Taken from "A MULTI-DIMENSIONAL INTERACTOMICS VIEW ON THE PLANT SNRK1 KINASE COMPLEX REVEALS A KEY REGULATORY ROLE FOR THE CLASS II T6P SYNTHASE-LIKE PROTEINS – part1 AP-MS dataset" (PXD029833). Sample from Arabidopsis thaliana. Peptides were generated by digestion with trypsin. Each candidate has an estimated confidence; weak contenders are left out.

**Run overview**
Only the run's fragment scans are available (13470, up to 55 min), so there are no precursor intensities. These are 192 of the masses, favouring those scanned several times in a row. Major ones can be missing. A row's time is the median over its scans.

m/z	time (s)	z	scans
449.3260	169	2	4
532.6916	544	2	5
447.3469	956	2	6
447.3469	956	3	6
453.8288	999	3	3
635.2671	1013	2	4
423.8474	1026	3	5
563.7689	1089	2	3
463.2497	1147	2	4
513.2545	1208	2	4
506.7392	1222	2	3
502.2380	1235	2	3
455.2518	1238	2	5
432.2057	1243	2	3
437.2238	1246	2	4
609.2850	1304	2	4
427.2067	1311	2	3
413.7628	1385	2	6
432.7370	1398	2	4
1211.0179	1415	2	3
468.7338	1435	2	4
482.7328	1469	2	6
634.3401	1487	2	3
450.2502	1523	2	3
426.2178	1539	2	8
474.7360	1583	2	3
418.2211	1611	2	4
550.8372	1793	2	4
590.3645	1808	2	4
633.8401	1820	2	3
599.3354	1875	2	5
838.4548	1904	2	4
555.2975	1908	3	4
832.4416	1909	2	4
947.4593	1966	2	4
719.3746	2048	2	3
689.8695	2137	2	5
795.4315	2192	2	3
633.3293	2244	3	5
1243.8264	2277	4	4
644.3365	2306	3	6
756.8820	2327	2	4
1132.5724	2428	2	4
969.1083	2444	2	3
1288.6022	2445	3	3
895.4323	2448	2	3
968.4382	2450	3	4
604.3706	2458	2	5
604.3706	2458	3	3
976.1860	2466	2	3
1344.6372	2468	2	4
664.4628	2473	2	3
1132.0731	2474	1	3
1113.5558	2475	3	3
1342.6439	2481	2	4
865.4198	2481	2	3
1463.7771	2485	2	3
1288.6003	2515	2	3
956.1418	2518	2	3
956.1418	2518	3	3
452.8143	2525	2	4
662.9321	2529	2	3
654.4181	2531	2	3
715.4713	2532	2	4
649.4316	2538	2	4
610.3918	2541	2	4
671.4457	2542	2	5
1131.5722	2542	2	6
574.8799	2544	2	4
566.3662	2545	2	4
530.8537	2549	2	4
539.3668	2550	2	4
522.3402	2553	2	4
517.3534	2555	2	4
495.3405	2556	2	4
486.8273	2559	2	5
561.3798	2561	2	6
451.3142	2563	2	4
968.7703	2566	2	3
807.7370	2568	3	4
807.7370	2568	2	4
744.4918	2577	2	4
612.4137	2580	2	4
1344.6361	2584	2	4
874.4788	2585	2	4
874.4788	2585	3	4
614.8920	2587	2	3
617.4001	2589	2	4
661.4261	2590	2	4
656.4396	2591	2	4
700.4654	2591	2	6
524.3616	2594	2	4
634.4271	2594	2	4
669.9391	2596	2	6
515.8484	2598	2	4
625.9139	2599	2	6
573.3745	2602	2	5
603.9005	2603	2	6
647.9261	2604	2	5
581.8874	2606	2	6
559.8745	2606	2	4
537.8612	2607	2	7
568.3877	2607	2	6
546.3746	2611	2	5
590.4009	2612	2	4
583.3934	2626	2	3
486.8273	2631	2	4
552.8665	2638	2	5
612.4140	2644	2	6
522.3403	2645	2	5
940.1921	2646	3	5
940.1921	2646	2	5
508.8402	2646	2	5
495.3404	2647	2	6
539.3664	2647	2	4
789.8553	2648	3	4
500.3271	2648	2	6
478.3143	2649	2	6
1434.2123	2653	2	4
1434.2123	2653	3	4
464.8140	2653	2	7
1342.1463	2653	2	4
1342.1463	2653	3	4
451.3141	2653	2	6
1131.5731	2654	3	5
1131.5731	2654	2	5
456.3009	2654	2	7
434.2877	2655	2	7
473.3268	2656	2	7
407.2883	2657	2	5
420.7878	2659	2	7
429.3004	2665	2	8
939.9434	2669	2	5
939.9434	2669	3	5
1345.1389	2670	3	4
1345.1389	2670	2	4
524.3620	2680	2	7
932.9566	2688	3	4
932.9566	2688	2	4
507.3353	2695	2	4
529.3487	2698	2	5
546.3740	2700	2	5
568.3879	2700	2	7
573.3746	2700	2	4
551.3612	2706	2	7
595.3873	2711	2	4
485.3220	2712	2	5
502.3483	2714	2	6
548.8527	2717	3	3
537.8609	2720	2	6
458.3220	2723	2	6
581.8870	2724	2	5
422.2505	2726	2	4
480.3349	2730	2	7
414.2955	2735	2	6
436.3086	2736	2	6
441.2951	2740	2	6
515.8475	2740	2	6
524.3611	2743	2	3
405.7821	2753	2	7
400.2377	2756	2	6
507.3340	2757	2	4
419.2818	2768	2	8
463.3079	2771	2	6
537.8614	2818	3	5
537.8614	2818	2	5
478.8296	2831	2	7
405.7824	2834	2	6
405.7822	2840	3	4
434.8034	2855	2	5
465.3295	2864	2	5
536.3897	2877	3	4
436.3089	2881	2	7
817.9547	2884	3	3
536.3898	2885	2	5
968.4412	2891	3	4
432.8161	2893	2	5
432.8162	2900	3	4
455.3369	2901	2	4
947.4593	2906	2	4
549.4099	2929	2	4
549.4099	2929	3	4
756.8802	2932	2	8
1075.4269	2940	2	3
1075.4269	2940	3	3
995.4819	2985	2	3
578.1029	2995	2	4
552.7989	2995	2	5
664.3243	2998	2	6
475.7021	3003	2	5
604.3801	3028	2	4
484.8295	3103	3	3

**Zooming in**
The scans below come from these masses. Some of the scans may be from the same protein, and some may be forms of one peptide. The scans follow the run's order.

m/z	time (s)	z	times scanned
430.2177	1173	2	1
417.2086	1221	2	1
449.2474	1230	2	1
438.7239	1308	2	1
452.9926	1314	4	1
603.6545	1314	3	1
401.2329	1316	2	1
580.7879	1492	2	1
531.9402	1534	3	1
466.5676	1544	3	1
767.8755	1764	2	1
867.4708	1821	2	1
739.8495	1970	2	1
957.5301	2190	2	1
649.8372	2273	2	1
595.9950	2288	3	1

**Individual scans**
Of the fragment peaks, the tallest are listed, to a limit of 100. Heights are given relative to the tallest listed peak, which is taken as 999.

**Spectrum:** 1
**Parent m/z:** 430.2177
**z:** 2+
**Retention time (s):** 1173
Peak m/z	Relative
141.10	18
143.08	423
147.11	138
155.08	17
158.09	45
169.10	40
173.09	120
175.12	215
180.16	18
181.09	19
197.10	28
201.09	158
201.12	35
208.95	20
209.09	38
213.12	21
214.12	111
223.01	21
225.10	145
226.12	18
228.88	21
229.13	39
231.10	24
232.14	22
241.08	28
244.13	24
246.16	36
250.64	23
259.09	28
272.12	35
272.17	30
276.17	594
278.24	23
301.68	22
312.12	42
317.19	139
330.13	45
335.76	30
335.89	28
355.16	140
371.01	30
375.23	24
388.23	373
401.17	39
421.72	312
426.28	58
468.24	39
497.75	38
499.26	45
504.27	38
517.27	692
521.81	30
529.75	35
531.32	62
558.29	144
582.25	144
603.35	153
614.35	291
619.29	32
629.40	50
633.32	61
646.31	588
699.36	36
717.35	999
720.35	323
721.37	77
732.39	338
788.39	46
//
Matched peaks: 175.12 is y(1) +R; 246.16 is y(2) +A; 317.19 is y(3) +A; 388.23 is y(4) +A; 517.27 is y(5) +E; 646.31 is y(6) +E; 717.35 is y(7) +A; 788.39 is y(8) +A; 143.08 is b(2) +AA; 214.12 is b(3) +A; 158.09 is y(1)-17; 229.13 is y(2)-17; 499.26 is y(5)-18; 173.09 is int. AE-28; 201.09 is int. AE; 231.10 is int. EE-28; 241.08 is int. EE-18; 259.09 is int. EE; 272.12 is int. AAE; 312.12 is int. AEE-18; 330.13 is int. AEE; 401.17 is int. AAEE
Best match: AAAEEAAAR [99%]

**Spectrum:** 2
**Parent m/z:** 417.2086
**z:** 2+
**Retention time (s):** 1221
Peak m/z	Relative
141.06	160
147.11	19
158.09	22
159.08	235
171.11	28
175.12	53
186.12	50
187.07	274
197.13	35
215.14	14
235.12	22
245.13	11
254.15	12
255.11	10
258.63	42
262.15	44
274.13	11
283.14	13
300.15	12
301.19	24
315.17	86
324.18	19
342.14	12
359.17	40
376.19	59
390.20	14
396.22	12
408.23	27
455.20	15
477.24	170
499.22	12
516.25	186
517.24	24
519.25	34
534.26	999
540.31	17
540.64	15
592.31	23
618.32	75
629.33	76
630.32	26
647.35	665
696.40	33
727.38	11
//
Matched peaks: 175.12 is y(1) +R; 262.15 is y(2) +S; 376.19 is y(3) +N; 477.24 is y(4) +T; 534.26 is y(5) +G; 647.35 is y(6) +L; 324.18 is y(6)^2; 187.07 is b(2) +GE; 300.15 is b(3) +L; 158.09 is y(1)-17; 245.13 is y(2)-17; 359.17 is y(3)-17; 516.25 is y(5)-18; 517.24 is y(5)-17; 258.63 is y(5)-18^2; 629.33 is y(6)-18; 630.32 is y(6)-17; 315.17 is y(6)-18^2; 159.08 is a(2); 171.11 is int. LG
Best match: GELGTNSR [99%]

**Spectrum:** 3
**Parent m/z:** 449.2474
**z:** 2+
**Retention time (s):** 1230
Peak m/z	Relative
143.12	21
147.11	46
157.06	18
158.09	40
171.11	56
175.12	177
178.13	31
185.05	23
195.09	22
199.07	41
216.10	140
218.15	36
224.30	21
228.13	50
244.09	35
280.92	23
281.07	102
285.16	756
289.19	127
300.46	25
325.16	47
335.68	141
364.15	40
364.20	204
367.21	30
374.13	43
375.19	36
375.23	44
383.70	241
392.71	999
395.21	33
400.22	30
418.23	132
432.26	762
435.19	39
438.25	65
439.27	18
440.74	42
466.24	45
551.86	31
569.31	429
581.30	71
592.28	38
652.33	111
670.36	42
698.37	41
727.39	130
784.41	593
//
Matched peaks: 175.12 is y(1) +R; 375.23 is y(3) +SL; 432.26 is y(4) +G; 569.31 is y(5) +H; 285.16 is y(5)^2; 670.36 is y(6) +T; 335.68 is y(6)^2; 727.39 is y(7) +G; 364.20 is y(7)^2; 784.41 is y(8) +G; 392.71 is y(8)^2; 171.11 is b(2) +LG; 228.13 is b(3) +G; 466.24 is b(5) +TH; 158.09 is y(1)-17; 383.70 is y(8)-18^2; 592.28 is b(7)-18; 143.12 is a(2); 438.25 is a(5); 195.09 is int. HG; 216.10 is int. GGT; 395.21 is int. HGSL
Best match: LGGTHGSLR [99%]
Likely interfering peptide: NEAYEAAK (2+, m/z 448.21): 147.11 is y(1); 218.15 is y(2); 244.09 is b(2); 289.19 is y(3); 418.23 is y(4); 581.30 is y(5); 652.33 is y(6)

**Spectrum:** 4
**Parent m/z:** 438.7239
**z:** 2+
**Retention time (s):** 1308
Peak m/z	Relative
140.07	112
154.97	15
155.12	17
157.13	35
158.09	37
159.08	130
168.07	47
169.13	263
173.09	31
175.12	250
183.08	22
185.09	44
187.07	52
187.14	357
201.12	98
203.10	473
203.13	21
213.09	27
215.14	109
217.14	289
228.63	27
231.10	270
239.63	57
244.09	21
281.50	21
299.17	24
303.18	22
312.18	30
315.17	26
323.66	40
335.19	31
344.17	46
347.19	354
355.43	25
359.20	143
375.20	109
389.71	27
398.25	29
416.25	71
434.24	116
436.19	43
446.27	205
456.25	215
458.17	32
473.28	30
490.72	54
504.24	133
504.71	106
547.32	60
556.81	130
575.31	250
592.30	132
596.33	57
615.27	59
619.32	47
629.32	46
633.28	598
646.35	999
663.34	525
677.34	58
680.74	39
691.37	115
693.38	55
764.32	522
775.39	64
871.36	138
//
Matched peaks: 175.12 is y(1) +R; 446.27 is y(4) +ASL; 575.31 is y(5) +E; 646.35 is y(6) +A; 775.39 is y(7) +E; 231.10 is b(2) +TE; 158.09 is y(1)-17; 629.32 is y(6)-17; 315.17 is y(6)-17^2; 213.09 is b(2)-18; 203.10 is a(2)
Best match: TEAEASLR [98%]
Likely interfering peptide: DRPHYSDHEYPPSR (4+, m/z 439.70): 359.20 is y(3); 456.25 is y(4); 619.32 is y(5); 871.36 is b(7)

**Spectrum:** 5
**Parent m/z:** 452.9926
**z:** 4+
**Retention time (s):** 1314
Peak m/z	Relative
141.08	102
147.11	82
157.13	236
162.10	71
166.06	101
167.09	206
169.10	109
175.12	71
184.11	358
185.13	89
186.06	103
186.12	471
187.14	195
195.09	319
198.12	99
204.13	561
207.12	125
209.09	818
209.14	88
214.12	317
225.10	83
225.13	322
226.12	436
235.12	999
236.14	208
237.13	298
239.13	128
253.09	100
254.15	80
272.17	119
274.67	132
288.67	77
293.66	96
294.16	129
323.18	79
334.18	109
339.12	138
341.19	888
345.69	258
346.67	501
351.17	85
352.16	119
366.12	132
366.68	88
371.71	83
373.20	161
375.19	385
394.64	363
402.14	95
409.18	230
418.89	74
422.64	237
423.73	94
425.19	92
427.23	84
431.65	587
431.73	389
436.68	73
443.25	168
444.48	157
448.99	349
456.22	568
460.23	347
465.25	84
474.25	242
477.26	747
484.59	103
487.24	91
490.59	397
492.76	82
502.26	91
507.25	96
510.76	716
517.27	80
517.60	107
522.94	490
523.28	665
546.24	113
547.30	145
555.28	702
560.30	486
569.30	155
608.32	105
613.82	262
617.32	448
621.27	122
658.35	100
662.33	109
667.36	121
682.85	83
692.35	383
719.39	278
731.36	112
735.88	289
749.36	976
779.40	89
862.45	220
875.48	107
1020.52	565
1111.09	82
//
Matched peaks: 147.11 is y(1) +K; 204.13 is y(2) +G; 341.19 is y(3) +H; 456.22 is y(4) +D; 555.28 is y(5) +V; 692.35 is y(6) +H; 346.67 is y(6)^2; 749.36 is y(7) +G; 375.19 is y(7)^2; 862.45 is y(8) +I; 431.73 is y(8)^2; 1020.52 is y(10) +GT; 510.76 is y(10)^2; 560.30 is y(11)^2 +V; 617.32 is y(12)^2 +N; 490.59 is y(14)^3 +HV; 522.94 is y(15)^3 +P; 477.26 is b(4); 239.13 is b(4)^2; 288.67 is b(5)^2 +V; 345.69 is b(6)^2 +N; 423.73 is b(8)^2 +VG; 474.25 is b(9)^2 +T; 418.89 is b(12)^3 +IGH; 186.12 is y(2)-18; 323.18 is y(3)-18; 731.36 is y(7)-18; 502.26 is y(10)-17^2; 608.32 is y(12)-18^2; 658.35 is y(13)-17^2; 225.13 is b(2)-18; 226.12 is b(2)-17; 460.23 is b(4)-17; 465.25 is b(9)-18^2; 167.09 is int. GH-28; 195.09 is int. GH; 207.12 is int. PH-28; 209.14 is int. HV-28; 214.12 is int. VN; 225.10 is int. DH-28; 235.12 is int. PH; 237.13 is int. HV; 253.09 is int. DH; 294.16 is int. GHV; 334.18 is int. PHV; 351.17 is int. HVN; 352.16 is int. HVD; 409.18 is int. GHVD; 547.30 is int. PHVNV
Best match: NKPHVNVGTIGHVDHGK [99%]

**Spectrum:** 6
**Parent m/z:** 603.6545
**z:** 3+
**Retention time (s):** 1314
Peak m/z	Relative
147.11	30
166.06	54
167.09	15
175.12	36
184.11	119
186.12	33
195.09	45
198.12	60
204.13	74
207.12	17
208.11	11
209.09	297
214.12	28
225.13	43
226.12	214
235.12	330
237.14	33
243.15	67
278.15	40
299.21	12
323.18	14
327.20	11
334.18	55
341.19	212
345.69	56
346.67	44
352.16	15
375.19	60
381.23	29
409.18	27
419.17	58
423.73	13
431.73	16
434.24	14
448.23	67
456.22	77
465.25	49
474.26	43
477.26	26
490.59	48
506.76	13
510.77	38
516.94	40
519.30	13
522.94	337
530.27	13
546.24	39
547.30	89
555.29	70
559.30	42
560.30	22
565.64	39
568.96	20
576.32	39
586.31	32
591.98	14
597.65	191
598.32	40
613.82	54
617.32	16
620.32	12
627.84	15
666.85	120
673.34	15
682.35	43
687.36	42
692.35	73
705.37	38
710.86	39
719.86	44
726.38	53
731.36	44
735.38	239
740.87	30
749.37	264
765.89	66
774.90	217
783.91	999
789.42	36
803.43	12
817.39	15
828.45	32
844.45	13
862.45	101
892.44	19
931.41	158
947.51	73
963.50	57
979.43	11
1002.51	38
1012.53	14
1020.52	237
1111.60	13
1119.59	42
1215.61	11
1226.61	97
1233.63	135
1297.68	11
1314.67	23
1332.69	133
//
Same neutral mass as scan 5, in a different charge state and at about the same time. Shared peaks include scan 5's y(8), y(8)^2, y(10), y(10)^2, y(11)^2, y(12)^2, y(14)^3 and y(15)^3.
Matched peaks: 147.11 is y(1) +K; 204.13 is y(2) +G; 341.19 is y(3) +H; 456.22 is y(4) +D; 555.29 is y(5) +V; 692.35 is y(6) +H; 346.67 is y(6)^2; 749.37 is y(7) +G; 375.19 is y(7)^2; 862.45 is y(8) +I; 431.73 is y(8)^2; 963.50 is y(9) +T; 1020.52 is y(10) +G; 510.77 is y(10)^2; 1119.59 is y(11) +V; 560.30 is y(11)^2; 1233.63 is y(12) +N; 617.32 is y(12)^2; 1332.69 is y(13) +V; 666.85 is y(13)^2; 735.38 is y(14)^2 +H; 490.59 is y(14)^3; 783.91 is y(15)^2 +P; 522.94 is y(15)^3; 565.64 is y(16)^3 +K; 243.15 is b(2) +NK; 477.26 is b(4) +PH; 576.32 is b(5) +V; 345.69 is b(6)^2 +N; 423.73 is b(8)^2 +VG; 947.51 is b(9) +T; 474.26 is b(9)^2; 559.30 is b(11)^2 +IG; 627.84 is b(12)^2 +H; 803.43 is b(15)^2 +VDH; 186.12 is y(2)-18; 323.18 is y(3)-18; 731.36 is y(7)-18; 844.45 is y(8)-18; 1002.51 is y(10)-18; 1215.61 is y(12)-18; 1314.67 is y(13)-18; 774.90 is y(15)-18^2; 225.13 is b(2)-18; 226.12 is b(2)-17; 673.34 is b(6)-17; 828.45 is b(8)-18; 465.25 is b(9)-18^2; 726.38 is b(14)-17^2; 597.65 is parent-18^3; 195.09 is int. GH; 207.12 is int. PH-28; 214.12 is int. VN; 235.12 is int. PH; 237.14 is int. HV; 334.18 is int. PHV; 352.16 is int. HVD; 409.18 is int. GHVD; 448.23 is int. PHVN; 547.30 is int. PHVNV
Best match: NKPHVNVGTIGHVDHGK [99%]

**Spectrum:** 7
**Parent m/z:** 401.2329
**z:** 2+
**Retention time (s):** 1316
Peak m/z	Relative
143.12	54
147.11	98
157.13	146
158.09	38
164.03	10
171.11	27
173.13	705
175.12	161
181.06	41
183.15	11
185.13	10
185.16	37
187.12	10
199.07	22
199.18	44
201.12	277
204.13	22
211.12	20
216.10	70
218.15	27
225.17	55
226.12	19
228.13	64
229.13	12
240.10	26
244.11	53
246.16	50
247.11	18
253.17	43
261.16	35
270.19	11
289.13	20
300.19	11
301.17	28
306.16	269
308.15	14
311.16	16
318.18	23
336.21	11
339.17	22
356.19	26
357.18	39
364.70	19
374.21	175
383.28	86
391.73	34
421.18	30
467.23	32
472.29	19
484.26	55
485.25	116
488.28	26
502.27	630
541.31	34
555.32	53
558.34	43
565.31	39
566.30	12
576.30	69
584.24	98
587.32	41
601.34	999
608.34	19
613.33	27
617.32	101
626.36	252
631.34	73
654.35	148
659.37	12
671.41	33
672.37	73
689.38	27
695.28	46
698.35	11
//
Matched peaks: 175.12 is y(1) +R; 246.16 is y(2) +A; 374.21 is y(3) +Q; 502.27 is y(4) +Q; 601.34 is y(5) +V; 201.12 is b(2) +SL; 300.19 is b(3) +V; 158.09 is y(1)-17; 229.13 is y(2)-17; 357.18 is y(3)-17; 484.26 is y(4)-18; 485.25 is y(4)-17; 173.13 is a(2); 228.13 is int. VQ; 356.19 is int. VQQ
Best match: SLVQQAR [99%]

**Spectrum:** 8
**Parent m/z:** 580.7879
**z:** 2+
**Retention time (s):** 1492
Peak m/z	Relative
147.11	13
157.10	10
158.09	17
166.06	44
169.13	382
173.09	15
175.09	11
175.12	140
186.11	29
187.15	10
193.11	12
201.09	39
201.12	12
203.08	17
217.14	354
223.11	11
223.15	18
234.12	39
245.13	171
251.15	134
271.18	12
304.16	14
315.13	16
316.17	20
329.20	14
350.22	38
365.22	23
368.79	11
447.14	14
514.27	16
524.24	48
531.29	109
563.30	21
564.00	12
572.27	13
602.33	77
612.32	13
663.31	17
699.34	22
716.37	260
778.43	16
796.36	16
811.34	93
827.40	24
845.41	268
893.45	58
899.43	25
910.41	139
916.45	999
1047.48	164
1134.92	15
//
Matched peaks: 175.12 is y(1) +R; 304.16 is y(2) +E; 531.29 is y(4) +NL; 602.33 is y(5) +A; 716.37 is y(6) +N; 845.41 is y(7) +E; 916.45 is y(8) +A; 1047.48 is y(9) +M; 524.24 is y(9)^2; 245.13 is b(2) +LM; 316.17 is b(3) +A; 158.09 is y(1)-17; 514.27 is y(4)-17; 699.34 is y(6)-17; 827.40 is y(7)-18; 899.43 is y(8)-17; 217.14 is a(2); 572.27 is parent-17^2; 173.09 is int. AE-28; 201.09 is int. AE; 203.08 is int. MA
Best match: LMAENANLER [99%]

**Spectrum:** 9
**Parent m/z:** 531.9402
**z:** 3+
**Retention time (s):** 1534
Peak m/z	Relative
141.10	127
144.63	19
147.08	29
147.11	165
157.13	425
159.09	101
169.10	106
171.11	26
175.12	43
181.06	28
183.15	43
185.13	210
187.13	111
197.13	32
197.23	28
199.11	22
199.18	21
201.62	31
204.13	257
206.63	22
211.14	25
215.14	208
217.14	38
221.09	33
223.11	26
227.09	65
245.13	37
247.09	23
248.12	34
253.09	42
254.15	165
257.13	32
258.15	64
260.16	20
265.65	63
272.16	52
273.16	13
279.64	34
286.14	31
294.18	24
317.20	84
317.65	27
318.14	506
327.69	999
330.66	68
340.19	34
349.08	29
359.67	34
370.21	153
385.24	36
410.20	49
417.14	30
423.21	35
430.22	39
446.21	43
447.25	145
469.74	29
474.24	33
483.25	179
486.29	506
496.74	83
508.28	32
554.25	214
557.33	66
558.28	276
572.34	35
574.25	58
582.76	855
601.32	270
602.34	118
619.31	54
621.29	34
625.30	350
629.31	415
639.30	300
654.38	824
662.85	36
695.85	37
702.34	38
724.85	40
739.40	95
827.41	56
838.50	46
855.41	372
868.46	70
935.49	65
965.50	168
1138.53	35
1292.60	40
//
Matched peaks: 147.11 is y(1) +K; 204.13 is y(2) +G; 602.34 is y(6); 739.40 is y(7) +H; 370.21 is y(7)^2; 965.50 is y(9) +PE; 483.25 is y(9)^2; 430.22 is b(3) +RSW; 558.28 is b(4) +Q; 279.64 is b(4)^2; 629.31 is b(5) +A; 855.41 is b(7) +PE; 496.74 is b(8)^2 +H; 554.25 is b(9)^2 +D; 582.76 is b(10)^2 +G; 639.30 is b(11)^2 +L; 695.85 is b(12)^2 +L; 574.25 is b(10)-17^2; 827.41 is a(7); 159.09 is W immonium
Best match: RSWQAPEHDGLLGK [99%]

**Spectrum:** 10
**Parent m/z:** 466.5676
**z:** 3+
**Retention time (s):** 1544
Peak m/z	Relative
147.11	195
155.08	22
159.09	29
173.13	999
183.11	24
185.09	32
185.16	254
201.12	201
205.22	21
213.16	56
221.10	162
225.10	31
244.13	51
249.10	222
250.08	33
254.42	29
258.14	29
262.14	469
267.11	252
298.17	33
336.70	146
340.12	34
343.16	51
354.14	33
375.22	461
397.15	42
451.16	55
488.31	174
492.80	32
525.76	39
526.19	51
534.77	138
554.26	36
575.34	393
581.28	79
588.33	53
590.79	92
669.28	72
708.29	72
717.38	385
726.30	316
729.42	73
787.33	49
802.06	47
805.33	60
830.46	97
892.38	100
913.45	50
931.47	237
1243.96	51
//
Matched peaks: 147.11 is y(1) +K; 262.14 is y(2) +D; 375.22 is y(3) +L; 488.31 is y(4) +I; 575.34 is y(5) +S; 336.70 is y(6)^2 +P; 729.42 is y(7) +G; 931.47 is y(9) +SD; 534.77 is y(10)^2 +H; 201.12 is b(2) +SL; 554.26 is b(5) +EHS; 669.28 is b(6) +D; 726.30 is b(7) +G; 244.13 is y(2)-18; 525.76 is y(10)-18^2; 183.11 is b(2)-18; 708.29 is b(7)-18; 892.38 is b(9)-18; 173.13 is a(2); 155.08 is int. GP; 185.09 is int. PS; 225.10 is int. HS; 249.10 is int. EH-18; 267.11 is int. EH; 298.17 is int. PSI; 340.12 is int. HSD; 354.14 is int. EHS; 397.15 is int. HSDG
Best match: SLEHSDGPSILDK [99%]

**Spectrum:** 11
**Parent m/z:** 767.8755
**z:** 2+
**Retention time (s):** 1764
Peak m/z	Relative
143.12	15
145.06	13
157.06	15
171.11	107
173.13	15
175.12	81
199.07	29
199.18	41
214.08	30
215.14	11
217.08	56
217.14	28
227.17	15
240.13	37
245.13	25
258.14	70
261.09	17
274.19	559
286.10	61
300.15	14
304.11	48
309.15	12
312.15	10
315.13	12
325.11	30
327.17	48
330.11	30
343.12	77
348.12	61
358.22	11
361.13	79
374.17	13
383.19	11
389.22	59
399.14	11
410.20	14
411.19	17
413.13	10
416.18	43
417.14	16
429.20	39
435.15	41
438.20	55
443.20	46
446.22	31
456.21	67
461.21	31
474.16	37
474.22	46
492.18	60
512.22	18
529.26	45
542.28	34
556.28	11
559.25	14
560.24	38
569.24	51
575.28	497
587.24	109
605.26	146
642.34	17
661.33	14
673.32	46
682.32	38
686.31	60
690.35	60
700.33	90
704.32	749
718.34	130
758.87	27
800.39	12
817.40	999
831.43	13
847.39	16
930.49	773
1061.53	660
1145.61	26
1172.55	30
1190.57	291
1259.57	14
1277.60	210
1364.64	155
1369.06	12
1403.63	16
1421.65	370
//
Matched peaks: 175.12 is y(1) +R; 274.19 is y(2) +V; 389.22 is y(3) +D; 575.28 is y(5) +GE; 704.32 is y(6) +E; 817.40 is y(7) +I; 930.49 is y(8) +L; 1061.53 is y(9) +M; 1190.57 is y(10) +E; 1277.60 is y(11) +S; 1364.64 is y(12) +S; 1421.65 is y(13) +G; 171.11 is b(2) +IG; 258.14 is b(3) +S; 474.22 is b(5) +SE; 605.26 is b(6) +M; 718.34 is b(7) +L; 831.43 is b(8) +I; 686.31 is y(6)-18; 1172.55 is y(10)-18; 240.13 is b(3)-18; 327.17 is b(4)-18; 456.21 is b(5)-18; 587.24 is b(6)-18; 700.33 is b(7)-18; 143.12 is a(2); 446.22 is a(5); 690.35 is a(7); 758.87 is parent-18^2; 145.06 is int. GS; 199.07 is int. SE-18; 199.18 is int. LI-28; 217.08 is int. SE; 217.14 is int. ML-28; 227.17 is int. LI; 245.13 is int. ML; 261.09 is int. EM; 286.10 is int. SSE-18; 300.15 is int. IEG; 304.11 is int. SSE; 330.11 is int. SEM-18; 348.12 is int. SEM; 358.22 is int. MLI; 361.13 is int. GSSE; 374.17 is int. EML; 429.20 is int. IEGE; 435.15 is int. SSEM; 461.21 is int. SEML
Best match: IGSSEMLIEGEDVR [99%]

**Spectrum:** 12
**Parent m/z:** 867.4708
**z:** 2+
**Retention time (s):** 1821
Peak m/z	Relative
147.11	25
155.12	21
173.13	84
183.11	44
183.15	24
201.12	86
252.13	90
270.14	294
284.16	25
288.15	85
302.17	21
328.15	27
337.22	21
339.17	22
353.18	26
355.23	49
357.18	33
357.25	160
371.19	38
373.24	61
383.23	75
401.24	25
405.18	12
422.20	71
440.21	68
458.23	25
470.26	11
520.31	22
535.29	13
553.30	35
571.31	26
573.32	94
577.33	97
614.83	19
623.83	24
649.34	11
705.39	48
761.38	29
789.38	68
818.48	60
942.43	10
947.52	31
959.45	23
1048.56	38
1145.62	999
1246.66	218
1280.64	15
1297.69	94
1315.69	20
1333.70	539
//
Matched peaks: 147.11 is y(1) +K; 357.25 is y(3) +PI; 520.31 is y(4) +Y; 577.33 is y(5) +G; 705.39 is y(6) +Q; 818.48 is y(7) +I; 947.52 is y(8) +E; 1048.56 is y(9) +T; 1145.62 is y(10) +P; 573.32 is y(10)^2; 1246.66 is y(11) +T; 623.83 is y(11)^2; 1333.70 is y(12) +S; 201.12 is b(2) +LS; 288.15 is b(3) +S; 401.24 is b(4) +I; 614.83 is y(11)-18^2; 1315.69 is y(12)-18; 183.11 is b(2)-18; 270.14 is b(3)-18; 383.23 is b(4)-18; 470.26 is b(5)-18; 571.31 is b(6)-18; 173.13 is a(2); 373.24 is a(4); 284.16 is int. IST-18; 302.17 is int. IST; 328.15 is int. PTE; 353.18 is int. EIQ-18; 371.19 is int. EIQ
Best match: LSSISTPTEIQGYPIK [99%]

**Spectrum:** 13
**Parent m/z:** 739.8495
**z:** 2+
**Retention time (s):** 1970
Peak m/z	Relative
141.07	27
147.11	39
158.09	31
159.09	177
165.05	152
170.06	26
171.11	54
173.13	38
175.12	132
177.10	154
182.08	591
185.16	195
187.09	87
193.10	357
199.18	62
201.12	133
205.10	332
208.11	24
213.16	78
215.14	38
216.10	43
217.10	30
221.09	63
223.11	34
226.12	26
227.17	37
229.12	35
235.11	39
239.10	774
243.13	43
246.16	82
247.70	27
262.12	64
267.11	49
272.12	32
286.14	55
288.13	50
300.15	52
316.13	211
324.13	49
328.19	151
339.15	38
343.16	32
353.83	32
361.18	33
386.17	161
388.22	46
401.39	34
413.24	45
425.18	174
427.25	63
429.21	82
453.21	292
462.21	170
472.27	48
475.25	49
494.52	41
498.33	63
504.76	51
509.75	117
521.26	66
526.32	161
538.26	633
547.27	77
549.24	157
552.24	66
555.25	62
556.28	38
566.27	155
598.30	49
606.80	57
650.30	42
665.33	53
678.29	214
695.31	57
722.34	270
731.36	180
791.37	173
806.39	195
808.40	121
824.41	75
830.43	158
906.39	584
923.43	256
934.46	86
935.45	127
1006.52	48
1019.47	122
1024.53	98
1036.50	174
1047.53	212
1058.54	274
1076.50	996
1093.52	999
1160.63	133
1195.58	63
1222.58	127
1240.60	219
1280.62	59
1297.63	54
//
Matched peaks: 182.08 is y(1) +Y; 239.10 is y(2) +G; 386.17 is y(3) +F; 556.28 is y(5) +LG; 566.27 is b(6); 695.31 is b(7) +E; 808.40 is b(8) +L; 923.43 is b(9) +D; 462.21 is b(9)^2; 1036.50 is b(10) +L; 1093.52 is b(11) +G; 547.27 is b(11)^2; 1240.60 is b(12) +F; 221.09 is y(2)-18; 425.18 is y(4)-18; 549.24 is b(6)-17; 678.29 is b(7)-17; 339.15 is b(7)-18^2; 791.37 is b(8)-17; 906.39 is b(9)-17; 453.21 is b(9)-18^2; 1019.47 is b(10)-17; 509.75 is b(10)-18^2; 1076.50 is b(11)-17; 538.26 is b(11)-18^2; 1222.58 is b(12)-18; 158.09 is a(2); 171.11 is int. LG; 201.12 is int. LD-28; 215.14 is int. EL-28; 229.12 is int. LD; 243.13 is int. EL; 262.12 is int. GFG; 267.11 is int. HE; 286.14 is int. DLG; 324.13 is int. GHE
Best match: QGSVGHELDLGFGY [99%]

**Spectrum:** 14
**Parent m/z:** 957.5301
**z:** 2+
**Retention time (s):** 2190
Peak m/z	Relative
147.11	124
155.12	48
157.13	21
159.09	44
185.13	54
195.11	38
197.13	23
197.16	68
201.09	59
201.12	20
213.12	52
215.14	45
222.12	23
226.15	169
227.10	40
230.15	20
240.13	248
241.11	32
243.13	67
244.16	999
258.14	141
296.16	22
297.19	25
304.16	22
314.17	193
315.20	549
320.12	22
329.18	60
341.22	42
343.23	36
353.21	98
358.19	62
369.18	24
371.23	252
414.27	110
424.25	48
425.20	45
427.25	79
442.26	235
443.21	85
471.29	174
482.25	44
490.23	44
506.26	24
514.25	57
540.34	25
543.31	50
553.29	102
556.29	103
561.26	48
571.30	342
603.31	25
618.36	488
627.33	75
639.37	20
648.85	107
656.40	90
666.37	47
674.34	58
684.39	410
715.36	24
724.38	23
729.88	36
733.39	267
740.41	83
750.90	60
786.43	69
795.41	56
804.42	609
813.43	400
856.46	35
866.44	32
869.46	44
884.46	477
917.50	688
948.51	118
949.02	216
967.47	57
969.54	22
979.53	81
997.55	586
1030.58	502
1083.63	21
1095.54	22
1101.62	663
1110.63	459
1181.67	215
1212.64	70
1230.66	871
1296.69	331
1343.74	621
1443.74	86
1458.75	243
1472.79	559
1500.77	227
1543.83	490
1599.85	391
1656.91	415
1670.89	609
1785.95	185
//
Matched peaks: 147.11 is y(1) +K; 244.16 is y(2) +P; 315.20 is y(3) +A; 414.27 is y(4) +V; 471.29 is y(5) +G; 618.36 is y(6) +F; 733.39 is y(7) +D; 804.42 is y(8) +A; 917.50 is y(9) +L; 1030.58 is y(10) +L; 1101.62 is y(11) +A; 1230.66 is y(12) +E; 1343.74 is y(13) +L; 1472.79 is y(14) +E; 1543.83 is y(15) +A; 1656.91 is y(16) +L; 1785.95 is y(17) +E; 258.14 is b(2) +KE; 371.23 is b(3) +L; 442.26 is b(4) +A; 571.30 is b(5) +E; 684.39 is b(6) +L; 813.43 is b(7) +E; 884.46 is b(8) +A; 997.55 is b(9) +L; 1110.63 is b(10) +L; 1181.67 is b(11) +A; 1296.69 is b(12) +D; 648.85 is b(12)^2; 1500.77 is b(14) +FG; 750.90 is b(14)^2; 1599.85 is b(15) +V; 1670.89 is b(16) +A; 226.15 is y(2)-18; 297.19 is y(3)-18; 1212.64 is y(12)-18; 240.13 is b(2)-18; 353.21 is b(3)-18; 424.25 is b(4)-18; 553.29 is b(5)-18; 666.37 is b(6)-18; 795.41 is b(7)-18; 979.53 is b(9)-18; 230.15 is a(2); 343.23 is a(3); 543.31 is a(5); 157.13 is int. LA-28; 185.13 is int. LA; 201.09 is int. AE; 215.14 is int. EL-28; 243.13 is int. EL; 296.16 is int. ELA-18; 304.16 is int. FGV; 314.17 is int. ELA; 320.12 is int. DFG; 427.25 is int. LAEL; 443.21 is int. ELAE
Best match: KELAELEALLADFGVAPK [99%]

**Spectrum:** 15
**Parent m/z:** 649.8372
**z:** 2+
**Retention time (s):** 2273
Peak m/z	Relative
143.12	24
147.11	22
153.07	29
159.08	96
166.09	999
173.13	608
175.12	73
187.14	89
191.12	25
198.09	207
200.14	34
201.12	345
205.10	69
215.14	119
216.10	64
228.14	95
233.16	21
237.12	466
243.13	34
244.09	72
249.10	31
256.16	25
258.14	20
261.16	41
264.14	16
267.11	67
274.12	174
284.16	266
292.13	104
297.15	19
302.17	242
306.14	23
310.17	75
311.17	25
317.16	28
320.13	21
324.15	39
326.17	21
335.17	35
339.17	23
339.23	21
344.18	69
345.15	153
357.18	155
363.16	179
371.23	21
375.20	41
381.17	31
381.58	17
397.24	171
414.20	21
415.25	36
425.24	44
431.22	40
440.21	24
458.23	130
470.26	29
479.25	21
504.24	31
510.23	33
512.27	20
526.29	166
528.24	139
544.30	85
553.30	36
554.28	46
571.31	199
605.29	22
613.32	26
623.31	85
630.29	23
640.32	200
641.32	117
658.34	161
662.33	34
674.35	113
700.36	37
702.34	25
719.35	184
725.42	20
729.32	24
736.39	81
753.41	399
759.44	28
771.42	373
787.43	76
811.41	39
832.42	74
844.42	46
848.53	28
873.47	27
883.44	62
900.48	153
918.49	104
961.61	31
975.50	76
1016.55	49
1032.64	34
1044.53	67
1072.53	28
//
Matched peaks: 166.09 is y(1) +F; 237.12 is y(2) +A; 324.15 is y(3) +S; 381.17 is y(4) +G; 528.24 is y(5) +F; 201.12 is b(2) +SL; 302.17 is b(3) +T; 415.25 is b(4) +L; 544.30 is b(5) +E; 658.34 is b(6) +N; 771.42 is b(7) +L; 918.49 is b(8) +F; 975.50 is b(9) +G; 306.14 is y(3)-18; 363.16 is y(4)-18; 510.23 is y(5)-18; 284.16 is b(3)-18; 397.24 is b(4)-18; 526.29 is b(5)-18; 640.32 is b(6)-18; 753.41 is b(7)-18; 900.48 is b(8)-18; 1044.53 is b(10)-18; 173.13 is a(2); 641.32 is parent-17^2; 159.08 is int. SA; 187.14 is int. LT-28; 198.09 is int. GSA-18; 200.14 is int. NL-28; 205.10 is int. FG; 215.14 is int. LT; 216.10 is int. GSA; 228.14 is int. NL; 233.16 is int. LF-28; 243.13 is int. LE; 244.09 is int. EN; 261.16 is int. LF; 274.12 is int. FGS-18; 292.13 is int. FGS; 326.17 is int. TLE-18; 339.17 is int. LEN-18; 344.18 is int. TLE; 357.18 is int. LEN; 375.20 is int. NLF; 470.26 is int. LENL; 504.24 is int. ENLF
Best match: SLTLENLFGSAF [99%]

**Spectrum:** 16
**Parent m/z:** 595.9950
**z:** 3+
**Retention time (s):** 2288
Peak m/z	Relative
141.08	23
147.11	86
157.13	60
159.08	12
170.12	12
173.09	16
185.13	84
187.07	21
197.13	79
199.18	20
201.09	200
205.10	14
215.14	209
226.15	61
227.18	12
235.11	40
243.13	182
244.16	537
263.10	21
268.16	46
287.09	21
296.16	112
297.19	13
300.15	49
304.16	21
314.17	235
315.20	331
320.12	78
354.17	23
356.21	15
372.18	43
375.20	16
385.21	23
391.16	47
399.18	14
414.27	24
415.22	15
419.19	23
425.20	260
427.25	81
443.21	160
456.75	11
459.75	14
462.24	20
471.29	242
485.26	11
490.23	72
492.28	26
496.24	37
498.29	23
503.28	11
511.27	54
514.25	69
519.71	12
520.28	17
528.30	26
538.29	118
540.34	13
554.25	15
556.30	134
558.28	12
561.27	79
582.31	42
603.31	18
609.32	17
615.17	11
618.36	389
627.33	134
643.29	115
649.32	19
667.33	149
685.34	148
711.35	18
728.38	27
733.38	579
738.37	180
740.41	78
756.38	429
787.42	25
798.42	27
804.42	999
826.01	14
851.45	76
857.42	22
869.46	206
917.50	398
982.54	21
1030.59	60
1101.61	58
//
Against scan 14, this peptide measures about 128.08 Da lighter. The peaks in common include that scan's y(3), y(4), y(5), y(6), y(7), y(8), y(9) and y(10). Moved by the same mass: that scan's b(5) to 443.21 (b(4) here), b(6) to 556.30 (b(5) here), b(7) to 685.34 (b(6) here), b(8) to 756.38 (b(7) here), b(9) to 869.46 (b(8) here).
Matched peaks: 147.11 is y(1) +K; 244.16 is y(2) +P; 315.20 is y(3) +A; 414.27 is y(4) +V; 471.29 is y(5) +G; 618.36 is y(6) +F; 733.38 is y(7) +D; 804.42 is y(8) +A; 917.50 is y(9) +L; 1030.59 is y(10) +L; 243.13 is b(2) +EL; 314.17 is b(3) +A; 443.21 is b(4) +E; 556.30 is b(5) +L; 685.34 is b(6) +E; 756.38 is b(7) +A; 869.46 is b(8) +L; 982.54 is b(9) +L; 226.15 is y(2)-18; 297.19 is y(3)-18; 728.38 is y(14)-17^2; 296.16 is b(3)-18; 425.20 is b(4)-18; 538.29 is b(5)-18; 667.33 is b(6)-18; 738.37 is b(7)-18; 851.45 is b(8)-18; 215.14 is a(2); 528.30 is a(5); 157.13 is int. LA-28; 159.08 is int. AD-28; 173.09 is int. AE-28; 185.13 is int. LA; 187.07 is int. AD; 201.09 is int. AE; 205.10 is int. FG; 235.11 is int. DF-28; 263.10 is int. DF; 268.16 is int. VAP; 300.15 is int. LAD; 304.16 is int. FGV; 320.12 is int. DFG; 354.17 is int. ELE-18; 372.18 is int. ELE; 375.20 is int. FGVA; 391.16 is int. ADFG; 419.19 is int. DFGV; 427.25 is int. LAEL
Best match: ELAELEALLADFGVAPK [99%]

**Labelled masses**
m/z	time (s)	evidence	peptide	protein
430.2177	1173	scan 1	AAAEEAAAR	Expressed protein (Q9SL96)
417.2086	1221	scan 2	GELGTNSR	CBE1
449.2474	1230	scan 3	LGGTHGSLR	FLXL2
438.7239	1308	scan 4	TEAEASLR	Importin N-terminal domain-containing protein (A0A654F5A9)
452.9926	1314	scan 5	NKPHVNVGTIGHVDHGK	TUFA
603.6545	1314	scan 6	NKPHVNVGTIGHVDHGK	TUFA
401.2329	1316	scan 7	SLVQQAR	PAA1 (or a close relative)
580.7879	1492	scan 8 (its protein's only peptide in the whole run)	LMAENANLER	HDG6 (rests on one peptide)
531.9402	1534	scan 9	RSWQAPEHDGLLGK	CBE1
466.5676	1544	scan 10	SLEHSDGPSILDK	CBE1
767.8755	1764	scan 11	IGSSEMLIEGEDVR	CBE1
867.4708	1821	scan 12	LSSISTPTEIQGYPIK	CBE1
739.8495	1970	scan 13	QGSVGHELDLGFGY	CBE1
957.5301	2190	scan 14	KELAELEALLADFGVAPK	Expressed protein (Q9SL96)
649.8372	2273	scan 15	SLTLENLFGSAF	CBE1
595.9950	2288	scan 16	ELAELEALLADFGVAPK	Expressed protein (Q9SL96)

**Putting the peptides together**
- Scans 1, 14 and 16: 3 peptides of Expressed protein (At2g25670, Q9SL96). These scans cover residues 166-183 and 289-297 of its 318 residues.
- Scans 2, 9, 10, 11, 12, 13 and 15: 7 peptides of Chorismate synthase (CBE1, Q56YR0). These scans cover residues 94-101, 140-153, 358-371, 404-419, 432-444, 664-675 and 977-990 of its 991 residues.